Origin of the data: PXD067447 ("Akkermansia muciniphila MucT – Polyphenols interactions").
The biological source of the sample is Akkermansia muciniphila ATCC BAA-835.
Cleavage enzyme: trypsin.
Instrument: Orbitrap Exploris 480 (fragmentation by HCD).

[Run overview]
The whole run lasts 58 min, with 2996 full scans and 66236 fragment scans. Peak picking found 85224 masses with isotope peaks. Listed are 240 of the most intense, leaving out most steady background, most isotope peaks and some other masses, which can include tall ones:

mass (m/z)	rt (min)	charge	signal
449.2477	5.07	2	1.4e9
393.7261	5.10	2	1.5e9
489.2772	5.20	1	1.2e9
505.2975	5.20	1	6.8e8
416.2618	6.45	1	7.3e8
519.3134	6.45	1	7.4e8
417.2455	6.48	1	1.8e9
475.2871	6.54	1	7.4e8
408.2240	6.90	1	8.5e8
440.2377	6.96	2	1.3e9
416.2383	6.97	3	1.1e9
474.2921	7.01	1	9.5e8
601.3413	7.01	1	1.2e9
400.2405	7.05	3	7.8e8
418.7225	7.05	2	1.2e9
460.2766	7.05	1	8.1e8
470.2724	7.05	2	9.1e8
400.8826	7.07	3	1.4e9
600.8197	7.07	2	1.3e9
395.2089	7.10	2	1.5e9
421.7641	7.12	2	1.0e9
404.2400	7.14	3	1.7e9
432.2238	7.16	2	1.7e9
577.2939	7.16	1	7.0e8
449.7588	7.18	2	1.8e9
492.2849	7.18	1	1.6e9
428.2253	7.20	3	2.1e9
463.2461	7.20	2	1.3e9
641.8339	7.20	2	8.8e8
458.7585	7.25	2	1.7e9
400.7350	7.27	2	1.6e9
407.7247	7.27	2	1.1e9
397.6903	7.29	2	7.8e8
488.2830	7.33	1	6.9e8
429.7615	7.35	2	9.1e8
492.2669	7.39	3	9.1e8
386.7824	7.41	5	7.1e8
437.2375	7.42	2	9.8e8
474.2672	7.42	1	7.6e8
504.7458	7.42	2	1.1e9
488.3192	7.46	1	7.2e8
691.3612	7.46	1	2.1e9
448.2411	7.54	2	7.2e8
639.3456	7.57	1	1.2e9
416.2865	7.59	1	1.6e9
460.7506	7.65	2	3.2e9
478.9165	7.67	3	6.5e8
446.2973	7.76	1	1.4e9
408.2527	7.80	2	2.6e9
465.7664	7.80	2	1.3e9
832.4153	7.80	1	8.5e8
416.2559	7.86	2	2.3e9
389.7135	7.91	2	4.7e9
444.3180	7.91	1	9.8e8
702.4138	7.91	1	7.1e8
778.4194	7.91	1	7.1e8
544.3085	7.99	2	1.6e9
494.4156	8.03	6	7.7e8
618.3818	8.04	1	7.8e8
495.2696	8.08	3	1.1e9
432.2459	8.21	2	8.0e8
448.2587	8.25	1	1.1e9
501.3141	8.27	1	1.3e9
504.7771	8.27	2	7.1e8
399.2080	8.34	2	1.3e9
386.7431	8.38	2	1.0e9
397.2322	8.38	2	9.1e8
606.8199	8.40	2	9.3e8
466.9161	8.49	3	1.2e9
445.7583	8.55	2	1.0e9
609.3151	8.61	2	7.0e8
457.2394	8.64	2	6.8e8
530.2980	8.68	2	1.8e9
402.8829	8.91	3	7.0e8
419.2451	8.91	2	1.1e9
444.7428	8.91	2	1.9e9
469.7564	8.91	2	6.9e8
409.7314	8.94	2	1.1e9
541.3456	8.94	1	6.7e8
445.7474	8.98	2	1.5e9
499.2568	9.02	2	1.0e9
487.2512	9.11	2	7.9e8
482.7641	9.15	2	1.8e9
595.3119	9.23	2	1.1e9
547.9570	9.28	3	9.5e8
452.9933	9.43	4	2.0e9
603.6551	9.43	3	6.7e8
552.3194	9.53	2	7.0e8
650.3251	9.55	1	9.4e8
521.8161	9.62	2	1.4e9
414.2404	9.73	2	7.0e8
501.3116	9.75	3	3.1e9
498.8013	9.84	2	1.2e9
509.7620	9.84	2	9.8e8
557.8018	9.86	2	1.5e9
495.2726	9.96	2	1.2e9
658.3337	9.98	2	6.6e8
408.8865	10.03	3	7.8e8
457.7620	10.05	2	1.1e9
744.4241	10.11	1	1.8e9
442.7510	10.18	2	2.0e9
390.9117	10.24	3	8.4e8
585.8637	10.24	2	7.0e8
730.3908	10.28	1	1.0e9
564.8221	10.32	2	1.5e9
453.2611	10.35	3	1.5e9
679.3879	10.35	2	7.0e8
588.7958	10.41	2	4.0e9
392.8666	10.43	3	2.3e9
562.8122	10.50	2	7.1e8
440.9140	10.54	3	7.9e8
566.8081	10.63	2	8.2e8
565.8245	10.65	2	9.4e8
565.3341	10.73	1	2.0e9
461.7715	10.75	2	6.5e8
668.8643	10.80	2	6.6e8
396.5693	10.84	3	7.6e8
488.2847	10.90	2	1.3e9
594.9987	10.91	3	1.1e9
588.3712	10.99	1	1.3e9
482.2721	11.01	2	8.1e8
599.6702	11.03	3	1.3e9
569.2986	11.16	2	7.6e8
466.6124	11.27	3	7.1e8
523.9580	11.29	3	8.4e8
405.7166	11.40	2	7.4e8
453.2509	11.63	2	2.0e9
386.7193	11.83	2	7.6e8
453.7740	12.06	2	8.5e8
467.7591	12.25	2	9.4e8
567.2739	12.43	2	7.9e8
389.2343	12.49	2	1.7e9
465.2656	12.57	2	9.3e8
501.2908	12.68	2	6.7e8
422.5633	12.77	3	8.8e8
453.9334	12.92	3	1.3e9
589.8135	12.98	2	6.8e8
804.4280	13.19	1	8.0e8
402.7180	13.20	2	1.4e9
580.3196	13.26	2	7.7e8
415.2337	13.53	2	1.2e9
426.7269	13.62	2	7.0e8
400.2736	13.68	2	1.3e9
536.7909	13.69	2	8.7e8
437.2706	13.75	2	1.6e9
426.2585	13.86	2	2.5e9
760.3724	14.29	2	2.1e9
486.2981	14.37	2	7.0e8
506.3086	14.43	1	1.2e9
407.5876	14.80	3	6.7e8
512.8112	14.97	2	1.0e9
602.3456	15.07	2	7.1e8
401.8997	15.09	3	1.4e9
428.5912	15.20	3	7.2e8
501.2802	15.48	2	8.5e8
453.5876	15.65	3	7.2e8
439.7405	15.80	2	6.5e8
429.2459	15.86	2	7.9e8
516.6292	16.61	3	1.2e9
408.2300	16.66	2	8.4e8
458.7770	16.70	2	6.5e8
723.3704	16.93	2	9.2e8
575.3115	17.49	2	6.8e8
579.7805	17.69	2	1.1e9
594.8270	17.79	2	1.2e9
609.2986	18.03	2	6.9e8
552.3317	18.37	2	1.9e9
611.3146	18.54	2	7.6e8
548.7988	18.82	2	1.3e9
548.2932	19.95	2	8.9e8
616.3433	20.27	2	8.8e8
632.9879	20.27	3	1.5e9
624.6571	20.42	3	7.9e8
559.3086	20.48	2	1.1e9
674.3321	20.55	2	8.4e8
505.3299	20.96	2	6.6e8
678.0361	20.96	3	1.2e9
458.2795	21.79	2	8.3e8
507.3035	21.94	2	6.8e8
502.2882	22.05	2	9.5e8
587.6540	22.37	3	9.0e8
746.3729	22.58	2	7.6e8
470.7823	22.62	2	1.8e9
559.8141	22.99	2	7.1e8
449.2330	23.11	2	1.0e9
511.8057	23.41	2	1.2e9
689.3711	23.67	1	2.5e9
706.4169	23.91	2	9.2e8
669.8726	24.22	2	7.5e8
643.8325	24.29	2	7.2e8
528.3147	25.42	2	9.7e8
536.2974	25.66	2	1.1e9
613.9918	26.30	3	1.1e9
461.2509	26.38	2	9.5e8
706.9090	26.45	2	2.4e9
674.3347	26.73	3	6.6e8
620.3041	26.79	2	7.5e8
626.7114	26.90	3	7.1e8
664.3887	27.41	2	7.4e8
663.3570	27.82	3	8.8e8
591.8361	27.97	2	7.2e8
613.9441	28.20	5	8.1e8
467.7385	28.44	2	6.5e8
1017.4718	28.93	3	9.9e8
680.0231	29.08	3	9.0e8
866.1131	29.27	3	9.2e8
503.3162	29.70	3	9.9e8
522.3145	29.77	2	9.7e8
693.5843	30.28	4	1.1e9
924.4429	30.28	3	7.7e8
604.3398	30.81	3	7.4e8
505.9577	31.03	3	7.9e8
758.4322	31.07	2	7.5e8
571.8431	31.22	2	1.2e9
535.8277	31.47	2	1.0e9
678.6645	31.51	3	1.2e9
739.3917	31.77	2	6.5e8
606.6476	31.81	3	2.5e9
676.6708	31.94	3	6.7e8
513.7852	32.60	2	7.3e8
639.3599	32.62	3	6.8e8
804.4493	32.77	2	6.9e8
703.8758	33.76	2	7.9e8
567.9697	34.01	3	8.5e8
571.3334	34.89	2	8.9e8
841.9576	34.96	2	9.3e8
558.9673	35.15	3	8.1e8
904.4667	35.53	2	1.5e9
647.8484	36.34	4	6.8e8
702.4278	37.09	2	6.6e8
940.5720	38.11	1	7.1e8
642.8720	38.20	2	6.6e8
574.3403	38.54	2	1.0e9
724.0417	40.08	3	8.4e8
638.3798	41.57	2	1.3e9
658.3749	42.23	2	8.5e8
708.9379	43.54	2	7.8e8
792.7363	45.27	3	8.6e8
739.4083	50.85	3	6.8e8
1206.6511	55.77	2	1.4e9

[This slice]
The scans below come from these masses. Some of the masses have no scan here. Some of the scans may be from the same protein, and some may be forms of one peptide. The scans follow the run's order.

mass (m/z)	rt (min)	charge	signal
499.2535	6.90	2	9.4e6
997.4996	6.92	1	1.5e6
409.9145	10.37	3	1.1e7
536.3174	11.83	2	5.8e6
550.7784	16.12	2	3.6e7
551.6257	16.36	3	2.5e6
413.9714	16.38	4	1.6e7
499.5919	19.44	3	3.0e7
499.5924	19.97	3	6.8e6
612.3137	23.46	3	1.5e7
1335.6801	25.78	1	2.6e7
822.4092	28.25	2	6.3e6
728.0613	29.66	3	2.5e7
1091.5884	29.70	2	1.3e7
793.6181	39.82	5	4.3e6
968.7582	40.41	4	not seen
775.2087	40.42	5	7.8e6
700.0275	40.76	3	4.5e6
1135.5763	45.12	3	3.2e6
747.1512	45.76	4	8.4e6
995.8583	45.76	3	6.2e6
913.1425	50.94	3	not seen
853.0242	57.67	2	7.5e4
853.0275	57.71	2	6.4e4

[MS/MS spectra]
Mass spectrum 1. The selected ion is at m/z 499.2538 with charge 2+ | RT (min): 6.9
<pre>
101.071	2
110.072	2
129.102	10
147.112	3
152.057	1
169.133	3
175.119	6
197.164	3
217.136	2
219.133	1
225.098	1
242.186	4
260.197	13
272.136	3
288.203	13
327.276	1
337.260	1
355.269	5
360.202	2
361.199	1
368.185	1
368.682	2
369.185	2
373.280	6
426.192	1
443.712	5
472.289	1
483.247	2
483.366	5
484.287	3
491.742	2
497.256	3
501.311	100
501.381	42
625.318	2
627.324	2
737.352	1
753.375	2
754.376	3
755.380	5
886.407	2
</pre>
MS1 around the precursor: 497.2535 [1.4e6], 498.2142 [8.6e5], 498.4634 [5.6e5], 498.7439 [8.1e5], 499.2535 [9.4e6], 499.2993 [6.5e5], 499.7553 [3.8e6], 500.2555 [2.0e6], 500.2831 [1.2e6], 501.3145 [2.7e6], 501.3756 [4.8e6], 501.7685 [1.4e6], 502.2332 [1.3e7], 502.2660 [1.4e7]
Sequence: LMQQHGQR (confidence 90%)
Source protein: Putative SAM-dependent methyltransferase (Amuc_1821, B2UN28)
Peaks accounted for:
175.119 y1
497.256 y4
753.375 y6
217.136 a2
360.202 y3
483.247 b4-H2O
101.071 imm(Q)
625.318 y5
368.682 y6-NH3++
110.072 imm(H)

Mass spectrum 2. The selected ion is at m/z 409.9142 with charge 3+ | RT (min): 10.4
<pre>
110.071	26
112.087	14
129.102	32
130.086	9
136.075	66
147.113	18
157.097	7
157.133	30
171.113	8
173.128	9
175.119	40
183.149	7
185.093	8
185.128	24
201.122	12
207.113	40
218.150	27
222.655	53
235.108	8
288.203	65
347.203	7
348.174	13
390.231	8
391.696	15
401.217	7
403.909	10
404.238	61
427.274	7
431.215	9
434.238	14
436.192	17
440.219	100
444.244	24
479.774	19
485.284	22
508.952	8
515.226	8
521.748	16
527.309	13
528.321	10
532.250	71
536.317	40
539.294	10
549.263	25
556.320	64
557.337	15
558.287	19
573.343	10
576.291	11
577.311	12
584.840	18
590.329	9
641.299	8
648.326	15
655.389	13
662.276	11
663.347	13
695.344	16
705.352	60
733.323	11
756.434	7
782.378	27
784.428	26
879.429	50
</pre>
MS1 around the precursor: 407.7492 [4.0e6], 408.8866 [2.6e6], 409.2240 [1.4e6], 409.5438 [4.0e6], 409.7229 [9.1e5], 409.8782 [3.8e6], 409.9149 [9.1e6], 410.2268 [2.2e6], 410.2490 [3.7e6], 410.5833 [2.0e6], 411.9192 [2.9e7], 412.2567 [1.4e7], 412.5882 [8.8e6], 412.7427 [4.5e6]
Sequence: RISQAVELRR (confidence 99%)
Source protein: Putative SAM-dependent methyltransferase (Amuc_1821, B2UN28)
Peaks accounted for:
556.320 b5
404.238 precursor-NH3+++
222.655 y3++
536.317 y9++
175.119 y1
784.428 b7
485.284 b4
479.774 y8++
112.087 imm(R-NH3)
655.389 b6
527.309 b9++
539.294 b5-NH3
528.321 a5
573.343 y4
403.909 precursor-H2O+++
427.274 y3-NH3
756.434 a7
Probably co-isolated: IAYPSHNPEAK, 3+, precursor 409.54. Ions: y1 147.113, b2 185.128, y2 218.150, y4 444.244, y5 558.287, y6 695.344, y7 782.378, y8 879.429

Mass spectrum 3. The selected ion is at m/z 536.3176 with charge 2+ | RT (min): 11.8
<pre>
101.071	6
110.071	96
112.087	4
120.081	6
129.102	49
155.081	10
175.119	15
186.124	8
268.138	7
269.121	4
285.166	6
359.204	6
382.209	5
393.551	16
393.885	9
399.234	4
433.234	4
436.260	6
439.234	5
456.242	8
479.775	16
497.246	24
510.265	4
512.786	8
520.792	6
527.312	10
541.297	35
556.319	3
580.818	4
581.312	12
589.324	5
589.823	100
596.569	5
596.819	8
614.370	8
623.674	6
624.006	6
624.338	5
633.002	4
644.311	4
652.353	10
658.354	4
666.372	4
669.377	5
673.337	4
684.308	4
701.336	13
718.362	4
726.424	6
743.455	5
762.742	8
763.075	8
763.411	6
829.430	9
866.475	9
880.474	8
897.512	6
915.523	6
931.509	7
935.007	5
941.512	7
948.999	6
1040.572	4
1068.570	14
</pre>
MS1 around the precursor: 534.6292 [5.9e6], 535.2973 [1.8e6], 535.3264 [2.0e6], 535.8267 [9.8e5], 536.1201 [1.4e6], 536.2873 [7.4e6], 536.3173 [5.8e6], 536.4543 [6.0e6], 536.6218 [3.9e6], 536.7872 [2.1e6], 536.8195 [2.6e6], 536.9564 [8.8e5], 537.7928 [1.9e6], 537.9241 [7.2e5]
Sequence: ISQAVELRR (confidence 90%)
Source protein: Putative SAM-dependent methyltransferase (Amuc_1821, B2UN28)
Peaks accounted for:
479.775 y8++
175.119 y1
527.312 precursor-H2O++
880.474 b8-NH3
941.512 y8-NH3
897.512 b8
101.071 imm(Q)
726.424 y6-NH3
436.260 y7++
382.209 b4-H2O
743.455 y6
112.087 imm(R-NH3)
556.319 y4-NH3

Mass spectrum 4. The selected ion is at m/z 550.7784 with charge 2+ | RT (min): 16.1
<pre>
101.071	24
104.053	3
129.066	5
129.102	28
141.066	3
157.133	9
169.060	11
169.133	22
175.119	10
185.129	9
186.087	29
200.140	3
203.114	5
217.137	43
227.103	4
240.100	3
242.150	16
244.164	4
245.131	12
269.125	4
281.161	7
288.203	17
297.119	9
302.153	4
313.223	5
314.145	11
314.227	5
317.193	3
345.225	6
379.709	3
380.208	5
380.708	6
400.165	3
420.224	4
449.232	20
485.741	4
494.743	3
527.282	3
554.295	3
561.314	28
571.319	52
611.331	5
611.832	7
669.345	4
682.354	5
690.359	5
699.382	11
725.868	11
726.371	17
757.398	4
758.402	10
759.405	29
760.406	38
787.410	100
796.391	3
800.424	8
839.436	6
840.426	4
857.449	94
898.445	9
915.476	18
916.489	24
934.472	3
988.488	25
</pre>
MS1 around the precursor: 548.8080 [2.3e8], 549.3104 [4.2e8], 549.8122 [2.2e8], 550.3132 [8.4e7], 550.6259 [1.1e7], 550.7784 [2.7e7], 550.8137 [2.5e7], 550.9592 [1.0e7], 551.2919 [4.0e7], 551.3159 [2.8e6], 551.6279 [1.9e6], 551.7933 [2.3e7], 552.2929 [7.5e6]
Sequence: GQQPEPFAAR (confidence 99%)
Source protein: Putative SAM-dependent methyltransferase (Amuc_1821, B2UN28)
Peaks accounted for:
787.410 y7
186.087 b2
561.314 y5
101.071 imm(Q)
449.232 y8-H2O++
915.476 y8
169.060 b2-NH3
314.145 b3
175.119 y1
297.119 b3-NH3
898.445 y8-NH3
281.161 y5++
690.359 y6
317.193 y3
Probably co-isolated: IMGTQPEGIR, 2+, precursor 551.29. Ions: b2 245.131, y2 288.203, b3 302.153, y3 345.225, y5 571.319, y6 699.382, y7 800.424, y8 857.449, y9 988.488

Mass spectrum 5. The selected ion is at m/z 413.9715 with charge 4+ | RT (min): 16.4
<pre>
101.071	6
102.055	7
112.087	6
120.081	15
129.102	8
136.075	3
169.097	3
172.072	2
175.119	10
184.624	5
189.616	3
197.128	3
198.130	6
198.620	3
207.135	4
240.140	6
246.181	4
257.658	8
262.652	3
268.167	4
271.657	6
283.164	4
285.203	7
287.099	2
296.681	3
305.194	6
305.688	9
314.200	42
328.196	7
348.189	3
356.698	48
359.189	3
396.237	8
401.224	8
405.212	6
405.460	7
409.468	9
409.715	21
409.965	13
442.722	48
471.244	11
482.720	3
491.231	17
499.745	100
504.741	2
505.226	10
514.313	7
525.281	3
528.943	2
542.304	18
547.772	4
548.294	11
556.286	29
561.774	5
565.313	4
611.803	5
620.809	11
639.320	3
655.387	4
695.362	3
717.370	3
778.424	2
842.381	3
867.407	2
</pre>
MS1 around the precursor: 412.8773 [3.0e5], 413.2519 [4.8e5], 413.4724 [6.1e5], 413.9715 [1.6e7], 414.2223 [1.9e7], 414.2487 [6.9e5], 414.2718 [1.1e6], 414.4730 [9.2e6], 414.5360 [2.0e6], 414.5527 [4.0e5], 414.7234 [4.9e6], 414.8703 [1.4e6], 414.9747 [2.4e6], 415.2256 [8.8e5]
Sequence: RKQELNGDFFSRR (confidence 99%)
Source protein: Putative SAM-dependent methyltransferase (Amuc_1821, B2UN28)
Peaks accounted for:
499.745 y8++
356.698 y5++
442.722 y7++
556.286 y9++
409.715 precursor-NH3++++
542.304 b4
491.231 y8-NH3++
120.081 imm(F)
409.965 precursor-NH3++++ 13C
471.244 b8++
620.809 y10++
548.294 y4-NH3
175.119 y1
409.468 precursor-H2O++++
396.237 b3-NH3
401.224 y3-NH3
285.203 b2
102.055 imm(E)
328.196 b5++
514.313 a4
112.087 imm(R-NH3)
271.657 b4++
101.071 imm(Q)
198.130 b3-H2O++
611.803 y10-H2O++
547.772 y9-NH3++
655.387 b5
207.135 b3++
283.164 y4++
525.281 b4-NH3
262.652 b4-H2O++
198.620 b3-NH3++
695.362 y5-NH3
867.407 y7-NH3
172.072 internal NG
287.099 internal NGD

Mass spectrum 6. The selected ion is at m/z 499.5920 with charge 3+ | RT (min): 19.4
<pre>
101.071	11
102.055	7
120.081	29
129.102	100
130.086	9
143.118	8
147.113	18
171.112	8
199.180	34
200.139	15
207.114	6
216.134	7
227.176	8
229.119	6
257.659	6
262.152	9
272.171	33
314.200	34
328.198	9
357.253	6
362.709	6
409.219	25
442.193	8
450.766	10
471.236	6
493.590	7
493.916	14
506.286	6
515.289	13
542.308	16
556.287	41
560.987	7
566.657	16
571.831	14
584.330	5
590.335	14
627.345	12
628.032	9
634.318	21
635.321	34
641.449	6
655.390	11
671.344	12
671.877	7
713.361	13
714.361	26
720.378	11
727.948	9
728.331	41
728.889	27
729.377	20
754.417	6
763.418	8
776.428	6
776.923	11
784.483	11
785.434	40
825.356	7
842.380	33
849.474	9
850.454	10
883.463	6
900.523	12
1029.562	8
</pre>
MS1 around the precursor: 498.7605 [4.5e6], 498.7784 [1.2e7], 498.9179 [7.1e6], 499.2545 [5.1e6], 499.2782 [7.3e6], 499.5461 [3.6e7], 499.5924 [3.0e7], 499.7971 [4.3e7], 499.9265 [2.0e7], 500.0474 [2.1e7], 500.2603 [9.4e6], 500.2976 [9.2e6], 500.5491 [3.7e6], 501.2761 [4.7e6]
Relative to scan 5, the neutral mass is about 156.10 Da lighter. Shared peaks include that scan's b4, b5, b5++ and b8++.
Sequence: RKQELNGDFFSR (confidence 99%)
Source protein: Putative SAM-dependent methyltransferase (Amuc_1821, B2UN28)
Peaks accounted for:
728.331 y6
556.287 y4
842.380 y7
120.081 imm(F)
409.219 y3
542.308 b4
493.916 precursor-NH3+++
101.071 imm(Q)
655.390 b5
328.198 b5++
262.152 y2
825.356 y7-NH3
102.055 imm(E)
493.590 precursor-H2O+++
471.236 b8++

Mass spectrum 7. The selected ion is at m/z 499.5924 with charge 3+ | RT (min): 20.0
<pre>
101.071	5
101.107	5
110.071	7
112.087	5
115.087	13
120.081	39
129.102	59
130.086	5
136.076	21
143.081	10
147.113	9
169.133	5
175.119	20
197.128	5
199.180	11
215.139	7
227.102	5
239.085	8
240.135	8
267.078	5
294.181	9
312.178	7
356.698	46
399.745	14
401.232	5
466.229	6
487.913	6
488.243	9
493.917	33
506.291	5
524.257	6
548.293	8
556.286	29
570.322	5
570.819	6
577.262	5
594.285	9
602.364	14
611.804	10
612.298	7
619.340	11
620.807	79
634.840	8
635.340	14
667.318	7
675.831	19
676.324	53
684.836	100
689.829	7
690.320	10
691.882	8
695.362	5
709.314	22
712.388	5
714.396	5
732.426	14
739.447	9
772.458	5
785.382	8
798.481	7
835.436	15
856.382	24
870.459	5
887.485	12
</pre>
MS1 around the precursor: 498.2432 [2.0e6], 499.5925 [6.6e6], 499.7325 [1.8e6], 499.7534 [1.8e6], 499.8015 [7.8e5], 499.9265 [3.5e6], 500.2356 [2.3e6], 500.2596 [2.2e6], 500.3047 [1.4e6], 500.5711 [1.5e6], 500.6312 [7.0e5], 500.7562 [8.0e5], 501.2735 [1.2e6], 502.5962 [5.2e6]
Against scan 5, the neutral mass is about 156.10 Da lighter. Recurring here: scan 5's y1, y5++, y9++ and y10++.
Sequence: KQELNGDFFSRR (confidence 90%)
Source protein: Putative SAM-dependent methyltransferase (Amuc_1821, B2UN28)
Peaks accounted for:
684.836 y11++
620.807 y10++
676.324 y11-NH3++
356.698 y5++
120.081 b2-H2O++
493.917 precursor-NH3+++
556.286 y9++
175.119 y1
675.831 y11-H2O++
611.804 y10-H2O++
548.293 y4-NH3
785.382 b7
240.135 b2-NH3
612.298 y10-NH3++
712.388 y5
101.071 imm(Q)
112.087 imm(R-NH3)
101.107 a1
695.362 y5-NH3

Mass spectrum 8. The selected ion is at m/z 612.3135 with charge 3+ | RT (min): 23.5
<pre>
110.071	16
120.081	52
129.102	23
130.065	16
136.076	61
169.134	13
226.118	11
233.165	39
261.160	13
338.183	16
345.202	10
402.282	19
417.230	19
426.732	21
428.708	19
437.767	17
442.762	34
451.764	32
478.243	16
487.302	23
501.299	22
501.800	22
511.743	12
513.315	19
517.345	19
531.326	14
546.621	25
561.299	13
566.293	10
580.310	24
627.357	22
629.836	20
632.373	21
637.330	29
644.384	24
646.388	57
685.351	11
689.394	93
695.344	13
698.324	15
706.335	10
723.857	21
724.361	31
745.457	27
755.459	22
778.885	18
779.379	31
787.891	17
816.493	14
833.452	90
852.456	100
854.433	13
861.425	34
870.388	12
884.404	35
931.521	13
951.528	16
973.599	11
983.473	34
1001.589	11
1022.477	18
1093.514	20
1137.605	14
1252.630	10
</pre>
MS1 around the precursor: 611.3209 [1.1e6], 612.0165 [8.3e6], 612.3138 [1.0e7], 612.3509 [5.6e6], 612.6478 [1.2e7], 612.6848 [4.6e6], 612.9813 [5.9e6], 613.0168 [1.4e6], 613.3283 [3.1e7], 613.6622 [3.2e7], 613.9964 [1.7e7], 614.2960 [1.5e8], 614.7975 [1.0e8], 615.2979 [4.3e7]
Sequence: IFQGHDWVYGTEVRK (confidence 75%) / LFQGHDWVYGTEVRK (confidence 20%)
Source protein: Putative SAM-dependent methyltransferase (Amuc_1821, B2UN28)
Peaks accounted for under the best match:
852.456 y7
689.394 y6
136.076 imm(Y)
120.081 imm(F)
233.165 a2
884.404 b7
983.473 b8
861.425 y14++
724.361 y12++ 13C
779.379 y13-NH3++
129.102 y1-H2O
426.732 y7++
632.373 y5
723.857 y12++
402.282 y3
513.315 y4-H2O
778.885 y13-H2O++
787.891 y13++
110.071 imm(H)
951.528 y8
698.324 b6
531.326 y4
1137.605 y9
695.344 y11++
261.160 b2
1252.630 y10
345.202 y6++
Probably co-isolated: RATIANKFVPVAGGSAFK, 3+, precursor 612.02. Ions: y6 566.293, b6 627.357, y7 637.330, y9 833.452, b9 1001.589

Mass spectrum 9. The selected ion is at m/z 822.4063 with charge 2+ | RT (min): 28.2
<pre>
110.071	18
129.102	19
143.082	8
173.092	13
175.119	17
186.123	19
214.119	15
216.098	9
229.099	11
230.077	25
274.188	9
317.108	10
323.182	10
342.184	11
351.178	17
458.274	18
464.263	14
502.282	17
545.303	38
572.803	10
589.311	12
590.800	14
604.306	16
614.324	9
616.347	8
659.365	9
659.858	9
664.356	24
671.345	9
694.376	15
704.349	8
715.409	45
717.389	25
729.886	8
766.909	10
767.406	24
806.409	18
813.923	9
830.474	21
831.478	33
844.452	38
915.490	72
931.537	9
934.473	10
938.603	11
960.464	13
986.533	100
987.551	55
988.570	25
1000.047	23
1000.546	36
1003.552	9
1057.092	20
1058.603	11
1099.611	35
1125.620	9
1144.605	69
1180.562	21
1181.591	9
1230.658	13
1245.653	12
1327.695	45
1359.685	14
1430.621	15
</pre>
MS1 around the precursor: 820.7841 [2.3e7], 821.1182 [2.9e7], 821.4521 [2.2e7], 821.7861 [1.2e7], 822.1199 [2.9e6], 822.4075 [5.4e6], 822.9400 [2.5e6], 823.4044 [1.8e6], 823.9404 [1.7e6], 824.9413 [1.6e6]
Sequence: NDSPMLAAEGISPSVR (confidence 99%)
Source protein: Putative SAM-dependent methyltransferase (Amuc_1821, B2UN28)
Peaks accounted for:
986.533 y10
915.490 y9
715.409 y7
1327.695 y13
844.452 y8
545.303 y5
1099.611 y11
230.077 b2
664.356 y13++
458.274 y4
175.119 y1
1230.658 y12
342.184 internal PML
317.108 b3
274.188 y2
Probably co-isolated: TAINTPIQGTAADMIK, 2+, precursor 822.94. Ions: b2 173.092, y8 806.409, y9 934.473, y11 1144.605, y12 1245.653, y13 1359.685

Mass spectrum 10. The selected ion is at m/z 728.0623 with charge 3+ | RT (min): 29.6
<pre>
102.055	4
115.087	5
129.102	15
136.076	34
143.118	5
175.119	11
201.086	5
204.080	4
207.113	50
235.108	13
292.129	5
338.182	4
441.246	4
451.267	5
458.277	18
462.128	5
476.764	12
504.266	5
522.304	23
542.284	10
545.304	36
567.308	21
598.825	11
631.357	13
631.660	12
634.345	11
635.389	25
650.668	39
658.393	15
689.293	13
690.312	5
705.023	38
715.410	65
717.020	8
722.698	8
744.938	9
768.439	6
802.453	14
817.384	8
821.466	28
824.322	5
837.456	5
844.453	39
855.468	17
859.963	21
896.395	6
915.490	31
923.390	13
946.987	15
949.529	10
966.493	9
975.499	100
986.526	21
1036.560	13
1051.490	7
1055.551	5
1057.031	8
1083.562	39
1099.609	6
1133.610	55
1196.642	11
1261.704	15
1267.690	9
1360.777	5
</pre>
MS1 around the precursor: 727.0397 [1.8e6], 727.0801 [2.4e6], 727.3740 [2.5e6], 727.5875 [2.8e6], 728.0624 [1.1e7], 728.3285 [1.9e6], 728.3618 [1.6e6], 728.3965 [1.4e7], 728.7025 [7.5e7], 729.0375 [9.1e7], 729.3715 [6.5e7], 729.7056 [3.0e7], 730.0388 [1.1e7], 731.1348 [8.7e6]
Relative to scan 9, this peptide measures about 538.37 Da heavier. The peaks in common include scan 9's y1, y4, y5, y7, y8, y9, y10 and y11. Shifted by that mass: that scan's b2 to 768.439 (b7 here), b3 to 855.468 (b8 here).
Sequence: GIIVRNDSPMLAAEGISPSVR (confidence 99%)
Source protein: Putative SAM-dependent methyltransferase (Amuc_1821, B2UN28)
Peaks accounted for:
715.410 y7
1083.562 b10
844.453 y8
545.304 y5
915.490 y9
986.526 y10
458.277 y4
855.468 b8
658.393 y6
476.764 b9++
175.119 y1
634.345 b12++
598.825 b11++
1196.642 b11
542.284 b10++
1267.690 b12
768.439 b7
1099.609 y11
837.456 b8-H2O
143.118 a2
102.055 imm(E)
441.246 y4-NH3

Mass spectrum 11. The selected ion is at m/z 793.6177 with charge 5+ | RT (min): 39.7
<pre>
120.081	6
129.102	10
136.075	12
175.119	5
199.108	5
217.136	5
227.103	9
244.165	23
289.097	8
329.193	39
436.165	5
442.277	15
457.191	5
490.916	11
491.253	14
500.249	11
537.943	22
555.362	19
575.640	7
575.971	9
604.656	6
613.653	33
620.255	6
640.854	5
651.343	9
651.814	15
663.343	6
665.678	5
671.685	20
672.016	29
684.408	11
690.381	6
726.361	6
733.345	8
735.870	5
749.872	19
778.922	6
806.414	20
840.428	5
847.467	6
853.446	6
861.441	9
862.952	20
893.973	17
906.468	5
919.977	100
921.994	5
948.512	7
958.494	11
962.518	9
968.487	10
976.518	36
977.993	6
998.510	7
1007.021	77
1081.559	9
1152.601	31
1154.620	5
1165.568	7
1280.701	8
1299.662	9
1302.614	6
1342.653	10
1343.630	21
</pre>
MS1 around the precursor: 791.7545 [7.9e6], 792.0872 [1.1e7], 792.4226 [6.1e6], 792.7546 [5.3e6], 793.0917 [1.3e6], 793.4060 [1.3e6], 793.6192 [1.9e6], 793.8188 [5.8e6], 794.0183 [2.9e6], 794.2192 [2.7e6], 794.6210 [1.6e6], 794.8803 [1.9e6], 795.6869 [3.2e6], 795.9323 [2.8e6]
Sequence: LMQQHGQRADHPVLLNIPETEYLKGFTYELLPGR (confidence 99%)
Source protein: Putative SAM-dependent methyltransferase (Amuc_1821, B2UN28)
Peaks accounted for:
919.977 b16++
1007.021 y17++
329.193 y3
976.518 b17++
613.653 b16+++
1152.601 y10
672.016 y17+++ 13C
537.943 b14+++
806.414 b14++
862.952 b15++
671.685 y17+++
749.872 b13++
555.362 y5
893.973 y15++
651.814 b11++
442.277 y4
136.075 imm(Y)
958.494 y16++
684.408 y6
500.249 b13+++
227.103 internal PE
575.971 b15+++ 13C
651.343 b17+++
733.345 internal PETEYL
1280.701 y11
998.510 y17-NH3++
948.512 y8
575.640 b15+++
847.467 y7
120.081 imm(F)
1302.614 b11
778.922 y13++
620.255 internal PETEY
217.136 a2
175.119 y1
199.108 internal PE-CO
640.854 y11++
457.191 internal PETE

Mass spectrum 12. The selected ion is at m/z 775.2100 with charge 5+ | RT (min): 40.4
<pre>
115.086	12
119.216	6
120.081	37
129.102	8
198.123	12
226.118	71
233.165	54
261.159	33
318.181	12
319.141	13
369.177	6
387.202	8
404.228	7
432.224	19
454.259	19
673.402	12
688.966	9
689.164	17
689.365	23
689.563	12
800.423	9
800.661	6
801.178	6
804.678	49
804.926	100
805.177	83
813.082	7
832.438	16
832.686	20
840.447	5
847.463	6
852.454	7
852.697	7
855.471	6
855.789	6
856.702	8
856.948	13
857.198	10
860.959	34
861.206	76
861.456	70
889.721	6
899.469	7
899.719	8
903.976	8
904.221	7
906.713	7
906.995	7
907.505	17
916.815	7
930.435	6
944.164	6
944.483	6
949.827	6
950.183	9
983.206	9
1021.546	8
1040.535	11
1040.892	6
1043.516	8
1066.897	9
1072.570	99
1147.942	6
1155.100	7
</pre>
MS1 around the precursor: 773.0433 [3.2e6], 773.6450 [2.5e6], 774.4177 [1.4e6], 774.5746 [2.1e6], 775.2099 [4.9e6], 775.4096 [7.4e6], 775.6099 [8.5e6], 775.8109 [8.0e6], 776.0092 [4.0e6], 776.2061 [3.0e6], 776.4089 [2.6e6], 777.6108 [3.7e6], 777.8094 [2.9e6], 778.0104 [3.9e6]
Sequence: IFGNPQPGDVVALKDFKDRFLGSAMFNPHSQIVAR (confidence 90%)
Source protein: Putative SAM-dependent methyltransferase (Amuc_1821, B2UN28)
Peaks accounted for:
1072.570 y29+++
233.165 a2
120.081 imm(F)
261.159 b2
454.259 y8++
432.224 b4
907.505 y8
319.141 internal FGN
673.402 y6
318.181 b3
1040.535 b19-H2O++
1021.546 y9
916.815 y24+++
404.228 a4
369.177 internal PGDV
949.827 y25+++

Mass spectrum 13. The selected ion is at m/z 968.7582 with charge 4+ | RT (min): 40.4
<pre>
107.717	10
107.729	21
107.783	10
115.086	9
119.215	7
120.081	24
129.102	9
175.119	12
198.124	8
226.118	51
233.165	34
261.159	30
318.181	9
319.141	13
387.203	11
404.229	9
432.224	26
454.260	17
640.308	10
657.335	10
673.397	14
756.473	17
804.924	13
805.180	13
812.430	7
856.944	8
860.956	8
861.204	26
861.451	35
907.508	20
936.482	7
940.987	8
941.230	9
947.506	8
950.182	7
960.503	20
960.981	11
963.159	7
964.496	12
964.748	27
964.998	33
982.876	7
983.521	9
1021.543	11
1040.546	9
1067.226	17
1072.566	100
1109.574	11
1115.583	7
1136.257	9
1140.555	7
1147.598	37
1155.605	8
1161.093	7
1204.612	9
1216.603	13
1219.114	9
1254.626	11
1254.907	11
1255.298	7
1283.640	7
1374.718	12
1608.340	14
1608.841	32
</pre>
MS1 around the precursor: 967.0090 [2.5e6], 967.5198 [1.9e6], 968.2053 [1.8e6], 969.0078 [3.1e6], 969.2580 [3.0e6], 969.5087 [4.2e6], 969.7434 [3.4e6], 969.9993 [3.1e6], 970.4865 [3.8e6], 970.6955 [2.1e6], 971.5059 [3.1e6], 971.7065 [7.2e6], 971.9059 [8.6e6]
Same neutral mass as scan 12, at another charge and at about the same time. Recurring here: that scan's b2, b3, b4, y6, y8, y8++, y9 and y29+++.
Sequence: IFGNPQPGDVVALKDFKDRFLGSAMFNPHSQIVAR (confidence 90%)
Source protein: Putative SAM-dependent methyltransferase (Amuc_1821, B2UN28)
Peaks accounted for:
1072.566 y29+++
226.118 internal PQ
1147.598 y31+++
233.165 a2
964.998 precursor-NH3++++ 13C2
1608.841 y29++ 13C
261.159 b2
964.748 precursor-NH3++++ 13C
432.224 b4
120.081 imm(F)
907.508 y8
454.260 y8++
673.397 y6
1608.340 y29++
319.141 internal FGN
175.119 y1
964.496 precursor-NH3++++
1374.718 y24++
1021.543 y9
640.308 b6-NH3
657.335 b6
404.229 a4
318.181 b3
1204.612 y33+++
1040.546 b19-H2O++
198.124 internal PQ-CO
982.876 y26+++
1161.093 y20++

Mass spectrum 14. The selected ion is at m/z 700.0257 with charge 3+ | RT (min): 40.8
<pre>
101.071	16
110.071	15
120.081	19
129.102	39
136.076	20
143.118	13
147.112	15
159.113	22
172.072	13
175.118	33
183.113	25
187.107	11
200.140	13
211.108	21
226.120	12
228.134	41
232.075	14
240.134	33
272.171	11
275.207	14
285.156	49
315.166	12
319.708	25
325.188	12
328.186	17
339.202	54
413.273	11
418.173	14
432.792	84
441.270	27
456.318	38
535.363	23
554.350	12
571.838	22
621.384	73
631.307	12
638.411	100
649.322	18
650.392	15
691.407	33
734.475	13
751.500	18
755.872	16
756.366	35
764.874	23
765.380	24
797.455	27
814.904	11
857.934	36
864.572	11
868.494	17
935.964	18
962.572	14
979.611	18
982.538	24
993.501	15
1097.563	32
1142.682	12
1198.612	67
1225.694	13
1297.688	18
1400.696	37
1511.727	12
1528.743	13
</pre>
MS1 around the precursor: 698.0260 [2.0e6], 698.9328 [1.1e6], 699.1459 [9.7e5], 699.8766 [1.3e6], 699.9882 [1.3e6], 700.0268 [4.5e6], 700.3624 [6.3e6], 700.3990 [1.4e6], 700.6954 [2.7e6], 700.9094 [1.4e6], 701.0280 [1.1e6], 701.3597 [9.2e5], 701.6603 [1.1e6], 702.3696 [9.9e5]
Sequence: LNGVSVQCVTDNAFDFLKK (confidence 99%)
Source protein: Putative SAM-dependent methyltransferase (Amuc_1821, B2UN28)
Peaks accounted for:
1198.612 y10
285.156 b3
228.134 b2
129.102 y1-H2O
1400.696 y12
857.934 y15++
756.366 y13-NH3++
1097.563 y9
797.455 y6
982.538 y8
765.380 y13++ 13C
535.363 y4
764.874 y13++
211.108 b2-NH3
120.081 imm(F)
1297.688 y11
935.964 y17++
868.494 y7
755.872 y13-H2O++
101.071 imm(Q)
147.112 y1
650.392 y5
418.173 internal SVQC
275.207 y2
200.140 a2
1528.743 y13
1511.727 y13-NH3
315.166 internal SVQ

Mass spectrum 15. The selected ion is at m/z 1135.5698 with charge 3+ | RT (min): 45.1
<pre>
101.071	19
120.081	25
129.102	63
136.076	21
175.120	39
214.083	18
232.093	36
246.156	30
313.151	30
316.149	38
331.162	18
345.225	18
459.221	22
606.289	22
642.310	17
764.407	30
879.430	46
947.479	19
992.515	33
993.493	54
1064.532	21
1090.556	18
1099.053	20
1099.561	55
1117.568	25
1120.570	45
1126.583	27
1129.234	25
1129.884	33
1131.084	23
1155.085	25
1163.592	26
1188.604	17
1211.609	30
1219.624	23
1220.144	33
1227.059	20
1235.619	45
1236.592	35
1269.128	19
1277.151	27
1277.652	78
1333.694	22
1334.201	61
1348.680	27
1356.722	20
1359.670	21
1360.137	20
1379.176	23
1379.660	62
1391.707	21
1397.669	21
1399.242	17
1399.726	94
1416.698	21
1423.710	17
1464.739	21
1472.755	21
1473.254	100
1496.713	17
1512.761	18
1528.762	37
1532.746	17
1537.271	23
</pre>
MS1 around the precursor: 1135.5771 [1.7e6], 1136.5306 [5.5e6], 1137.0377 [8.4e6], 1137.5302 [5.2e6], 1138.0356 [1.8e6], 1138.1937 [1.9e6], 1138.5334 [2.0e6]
Sequence: SGSVQFMIDLQTGQ(deam)KTGLYLDQLDNYAAVAR selected as M+1 (confidence 75%) / SGSVQFMIDLQ(deam)TGQKTGLYLDQLDNYAAVAR selected as M+1 (confidence 15%)
Source protein: Putative SAM-dependent methyltransferase (Amuc_1821, B2UN28)
Peaks accounted for under the best match:
1473.254 y26++
1399.726 y25++
1277.652 y23++
1334.201 y24++
1099.561 y20++
879.430 y8
1235.619 y11
1120.570 y10
175.120 y1
1528.762 y27-NH3++
232.093 b3
992.515 y9
1220.144 y22++
764.407 y7
1211.609 y22-NH3++
246.156 y2
313.151 b4-H2O
1348.680 y12
1163.592 y21++
1129.234 precursor-H2O+++
1155.085 y21-NH3++
120.081 imm(F)
1537.271 y27++
459.221 b5
606.289 b6
136.076 imm(Y)
1464.739 y26-NH3++
947.479 y17-NH3++
101.071 imm(Q)
1269.128 y23-NH3++
1090.556 y20-H2O++
214.083 b3-H2O
345.225 y3
331.162 b4

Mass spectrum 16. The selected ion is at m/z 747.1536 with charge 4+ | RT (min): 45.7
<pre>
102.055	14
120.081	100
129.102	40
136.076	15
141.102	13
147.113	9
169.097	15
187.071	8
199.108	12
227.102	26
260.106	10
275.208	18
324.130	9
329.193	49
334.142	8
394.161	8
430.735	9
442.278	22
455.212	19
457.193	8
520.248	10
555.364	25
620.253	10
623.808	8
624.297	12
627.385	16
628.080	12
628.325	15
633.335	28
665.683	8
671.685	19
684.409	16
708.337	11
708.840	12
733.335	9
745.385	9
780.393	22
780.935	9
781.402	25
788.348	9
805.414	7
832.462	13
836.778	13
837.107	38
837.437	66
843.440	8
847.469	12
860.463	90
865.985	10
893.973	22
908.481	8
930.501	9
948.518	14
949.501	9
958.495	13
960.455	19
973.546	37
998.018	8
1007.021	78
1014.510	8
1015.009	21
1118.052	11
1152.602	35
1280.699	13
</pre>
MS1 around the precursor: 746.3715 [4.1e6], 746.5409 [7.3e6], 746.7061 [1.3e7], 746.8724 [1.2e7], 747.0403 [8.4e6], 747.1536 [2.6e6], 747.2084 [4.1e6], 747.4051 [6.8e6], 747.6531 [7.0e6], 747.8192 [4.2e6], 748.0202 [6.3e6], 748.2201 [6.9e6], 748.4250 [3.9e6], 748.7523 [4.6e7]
Compared with scan 11, the neutral mass is about 978.47 Da lighter. Shared peaks include scan 11's y7, y8, y10, y11, y15++, y16++, y17++ and y17+++. Moved by the same mass, divided by the ion's charge: scan 11's b16++ to 430.735 (b8++ here).
Sequence: ADHPVLLNIPETEYLKGFTYELLPGR (confidence 90%)
Source protein: Putative SAM-dependent methyltransferase (Amuc_1821, B2UN28)
Peaks accounted for:
120.081 imm(F)
860.463 b8
1007.021 y17++
329.193 y3
973.546 b9
1152.602 y10
633.335 b6
227.102 internal PE
555.364 y5
893.973 y15++
442.278 y4
671.685 y17+++
684.409 y6
136.076 imm(Y)
948.518 y8
102.055 imm(E)
958.495 y16++
1280.699 y11
847.469 y7
199.108 internal PE-CO
520.248 b5
620.253 internal PETEY
930.501 y8-H2O
430.735 b8++
324.130 b3
843.440 y14++
187.071 b2
394.161 internal TEY
908.481 b16-H2O++
998.018 y17-H2O++
457.193 internal PETE

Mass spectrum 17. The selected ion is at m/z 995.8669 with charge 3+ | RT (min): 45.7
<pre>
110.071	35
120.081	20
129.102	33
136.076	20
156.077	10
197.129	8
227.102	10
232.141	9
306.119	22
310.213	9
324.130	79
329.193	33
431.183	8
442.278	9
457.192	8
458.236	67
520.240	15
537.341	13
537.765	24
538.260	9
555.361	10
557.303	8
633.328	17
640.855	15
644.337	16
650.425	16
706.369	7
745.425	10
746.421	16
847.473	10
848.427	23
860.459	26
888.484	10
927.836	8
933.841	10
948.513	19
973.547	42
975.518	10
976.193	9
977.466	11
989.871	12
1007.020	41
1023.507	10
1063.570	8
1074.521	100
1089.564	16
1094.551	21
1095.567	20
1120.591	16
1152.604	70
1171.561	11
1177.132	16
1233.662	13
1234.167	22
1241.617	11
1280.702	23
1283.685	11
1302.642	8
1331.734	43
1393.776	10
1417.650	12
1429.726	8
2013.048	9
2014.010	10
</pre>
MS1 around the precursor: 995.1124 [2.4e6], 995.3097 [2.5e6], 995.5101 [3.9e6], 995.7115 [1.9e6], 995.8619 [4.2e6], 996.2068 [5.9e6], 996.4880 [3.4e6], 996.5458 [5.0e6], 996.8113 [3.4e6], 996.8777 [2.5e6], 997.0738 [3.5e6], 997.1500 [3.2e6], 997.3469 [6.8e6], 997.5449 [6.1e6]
Same neutral mass as scan 16, in a different charge state and at about the same time. Recurring here: that scan's y3, y4, y5, y7, y8, y10, y11 and y17++.
Sequence: ADHPVLLNIPETEYLKGFTYELLPGR (confidence 99%)
Source protein: Putative SAM-dependent methyltransferase (Amuc_1821, B2UN28)
Peaks accounted for:
324.130 b3
1152.604 y10
1331.734 y23++
973.547 b9
1007.020 y17++
110.071 imm(H)
329.193 y3
860.459 b8
1280.702 y11
1234.167 y21++ 13C
306.119 b3-H2O
120.081 imm(F)
1095.567 y9
136.076 imm(Y)
948.513 y8
633.328 b6
1120.591 y19++
1177.132 y20++
650.425 internal PVLLNI
746.421 b7
640.855 y11++
1233.662 y21++
537.341 internal PVLLN
989.871 precursor-H2O+++
1283.685 b12-NH3
227.102 internal PE
555.361 y5
847.473 y7
933.841 y24+++
1393.776 y12
2013.048 y17
310.213 internal PVL
442.278 y4
232.141 y2
1063.570 y18++
457.192 internal PETE
197.129 internal PV
1429.726 b13
706.369 b13-H2O++
Probably co-isolated: FAGKIEVDYAFQSLDDLPEGFSVPEGR, 3+, precursor 996.15. Ions: y4 458.236, y5 557.303, y6 644.337, b7 745.425, y8 848.427, y9 977.466, y10 1074.521, b10 1094.551, b11 1241.617, y13 1417.650

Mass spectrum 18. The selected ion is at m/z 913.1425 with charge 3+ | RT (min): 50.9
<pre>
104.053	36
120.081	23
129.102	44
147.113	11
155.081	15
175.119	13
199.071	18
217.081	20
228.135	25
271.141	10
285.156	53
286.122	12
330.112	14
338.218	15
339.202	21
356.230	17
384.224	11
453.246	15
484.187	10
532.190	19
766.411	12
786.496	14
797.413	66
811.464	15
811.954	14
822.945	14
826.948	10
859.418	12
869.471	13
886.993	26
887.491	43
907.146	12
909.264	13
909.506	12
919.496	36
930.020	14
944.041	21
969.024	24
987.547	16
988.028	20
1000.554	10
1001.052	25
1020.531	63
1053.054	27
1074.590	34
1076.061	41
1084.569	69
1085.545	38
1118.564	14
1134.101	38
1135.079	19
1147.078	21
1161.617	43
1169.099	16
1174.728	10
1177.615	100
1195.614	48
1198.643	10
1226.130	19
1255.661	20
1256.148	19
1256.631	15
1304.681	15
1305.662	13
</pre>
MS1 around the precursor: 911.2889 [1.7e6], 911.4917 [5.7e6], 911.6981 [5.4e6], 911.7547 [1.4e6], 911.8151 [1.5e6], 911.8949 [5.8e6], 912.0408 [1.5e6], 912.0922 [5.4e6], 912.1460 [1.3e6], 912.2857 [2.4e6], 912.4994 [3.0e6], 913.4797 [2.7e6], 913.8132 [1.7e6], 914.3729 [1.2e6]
Compared with scan 14, the neutral mass is about 639.35 Da heavier. Recurring here: that scan's b2 and b3. Shifted by that mass, divided by the ion's charge: that scan's y4 to 1174.728 (y10 here), y13++ to 1084.569 (y19++ here), y15++ to 1177.615 (y21++ here), y17++ to 1255.661 (y23++ here).
Sequence: LNGVSVQCVTDNAFDFLKKEAALVR (confidence 90%)
Source protein: Putative SAM-dependent methyltransferase (Amuc_1821, B2UN28)
Peaks accounted for:
1177.615 y21++
1084.569 y19++
1020.531 y18++
285.156 b3
1076.061 y19-NH3++
1134.101 y20++
919.496 y16++
228.135 b2
969.024 y17++
120.081 imm(F)
1255.661 y23++
356.230 a4
1169.099 y21-NH3++
811.464 y14++
453.246 b5-H2O
786.496 y7
175.119 y1
907.146 precursor-H2O+++
384.224 b4
1174.728 y10
271.141 internal NGV

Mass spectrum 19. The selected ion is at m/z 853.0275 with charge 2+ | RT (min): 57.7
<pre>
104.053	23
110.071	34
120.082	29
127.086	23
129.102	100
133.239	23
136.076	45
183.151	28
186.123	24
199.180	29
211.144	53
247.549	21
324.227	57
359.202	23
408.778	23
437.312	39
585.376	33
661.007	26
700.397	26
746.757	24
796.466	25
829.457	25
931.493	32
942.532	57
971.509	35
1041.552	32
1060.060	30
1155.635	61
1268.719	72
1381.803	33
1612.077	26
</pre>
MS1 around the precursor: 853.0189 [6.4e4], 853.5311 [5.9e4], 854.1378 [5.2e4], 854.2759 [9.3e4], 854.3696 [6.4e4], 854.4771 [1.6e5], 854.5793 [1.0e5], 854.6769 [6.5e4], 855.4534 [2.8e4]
Sequence: LPIILNVLEDLLSPR (confidence 90%)
Source protein: Putative SAM-dependent methyltransferase (Amuc_1821, B2UN28)
Peaks accounted for:
1268.719 y11
1155.635 y10
324.227 b3
942.532 y8
211.144 b2
437.312 b4
1381.803 y12
585.376 y5
183.151 a2
700.397 y6
796.466 y14++
359.202 y3

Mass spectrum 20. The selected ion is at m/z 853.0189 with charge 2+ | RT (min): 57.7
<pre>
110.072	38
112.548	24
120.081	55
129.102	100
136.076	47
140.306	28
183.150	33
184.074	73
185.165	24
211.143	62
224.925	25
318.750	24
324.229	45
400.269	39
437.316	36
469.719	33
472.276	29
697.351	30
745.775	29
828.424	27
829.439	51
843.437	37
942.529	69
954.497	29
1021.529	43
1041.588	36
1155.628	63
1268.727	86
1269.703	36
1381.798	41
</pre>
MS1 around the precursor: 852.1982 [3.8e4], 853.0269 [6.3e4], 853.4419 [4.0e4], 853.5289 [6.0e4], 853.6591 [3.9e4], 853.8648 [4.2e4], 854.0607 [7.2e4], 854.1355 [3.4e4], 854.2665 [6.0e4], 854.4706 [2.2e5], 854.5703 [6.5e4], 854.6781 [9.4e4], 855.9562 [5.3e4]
The same precursor as scan 19 and at about the same time. Shared peaks include that scan's b2, b3, b4, y8, y10, y11 and y12.
Sequence: LPIILNVLEDLLSPR (confidence 99%)
Source protein: Putative SAM-dependent methyltransferase (Amuc_1821, B2UN28)
Peaks accounted for:
1268.727 y11
942.529 y8
1155.628 y10
211.143 b2
829.439 y7
324.229 b3
1381.798 y12
437.316 b4
1041.588 y9
183.150 a2

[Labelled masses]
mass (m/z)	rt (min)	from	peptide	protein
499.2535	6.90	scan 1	LMQQHGQR	Putative SAM-dependent methyltransferase (B2UN28)
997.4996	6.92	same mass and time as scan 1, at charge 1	LMQQHGQR	Putative SAM-dependent methyltransferase (B2UN28)
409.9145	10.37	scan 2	RISQAVELRR	Putative SAM-dependent methyltransferase (B2UN28)
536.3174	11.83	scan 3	ISQAVELRR	Putative SAM-dependent methyltransferase (B2UN28)
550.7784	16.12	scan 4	GQQPEPFAAR	Putative SAM-dependent methyltransferase (B2UN28)
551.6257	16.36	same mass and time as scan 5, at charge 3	RKQELNGDFFSRR	Putative SAM-dependent methyltransferase (B2UN28)
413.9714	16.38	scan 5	RKQELNGDFFSRR	Putative SAM-dependent methyltransferase (B2UN28)
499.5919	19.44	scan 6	RKQELNGDFFSR	Putative SAM-dependent methyltransferase (B2UN28)
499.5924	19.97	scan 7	KQELNGDFFSRR	Putative SAM-dependent methyltransferase (B2UN28)
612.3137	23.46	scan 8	IFQGHDWVYGTEVRK (I or L uncertain)	Putative SAM-dependent methyltransferase (B2UN28)
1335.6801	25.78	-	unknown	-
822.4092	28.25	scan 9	NDSPMLAAEGISPSVR	Putative SAM-dependent methyltransferase (B2UN28)
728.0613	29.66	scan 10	GIIVRNDSPMLAAEGISPSVR	Putative SAM-dependent methyltransferase (B2UN28)
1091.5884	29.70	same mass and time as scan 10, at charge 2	GIIVRNDSPMLAAEGISPSVR	Putative SAM-dependent methyltransferase (B2UN28)
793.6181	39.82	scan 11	LMQQHGQRADHPVLLNIPETEYLKGFTYELLPGR	Putative SAM-dependent methyltransferase (B2UN28)
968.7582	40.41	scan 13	IFGNPQPGDVVALKDFKDRFLGSAMFNPHSQIVAR	Putative SAM-dependent methyltransferase (B2UN28)
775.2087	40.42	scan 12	IFGNPQPGDVVALKDFKDRFLGSAMFNPHSQIVAR	Putative SAM-dependent methyltransferase (B2UN28)
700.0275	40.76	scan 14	LNGVSVQCVTDNAFDFLKK	Putative SAM-dependent methyltransferase (B2UN28)
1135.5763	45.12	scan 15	SGSVQFMIDLQTGQ(deam)KTGLYLDQLDNYAAVAR selected as M+1 (uncertain)	Putative SAM-dependent methyltransferase (B2UN28)
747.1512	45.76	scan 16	ADHPVLLNIPETEYLKGFTYELLPGR	Putative SAM-dependent methyltransferase (B2UN28)
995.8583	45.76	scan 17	ADHPVLLNIPETEYLKGFTYELLPGR	Putative SAM-dependent methyltransferase (B2UN28)
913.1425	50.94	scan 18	LNGVSVQCVTDNAFDFLKKEAALVR	Putative SAM-dependent methyltransferase (B2UN28)
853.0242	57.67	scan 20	LPIILNVLEDLLSPR	Putative SAM-dependent methyltransferase (B2UN28)
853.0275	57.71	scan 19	LPIILNVLEDLLSPR	Putative SAM-dependent methyltransferase (B2UN28)

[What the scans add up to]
- Scans 1, 2, 3, 4, 5, 6, 7, 8, 9, 10, 11, 12, 13, 14, 15, 16, 17, 18, 19 and 20: 17 peptides of Putative SAM-dependent methyltransferase (Amuc_1821, B2UN28). These scans cover residues 12-61, 66-87, 131-166, 170-210, 258-282 and 361-394 of its 394 residues.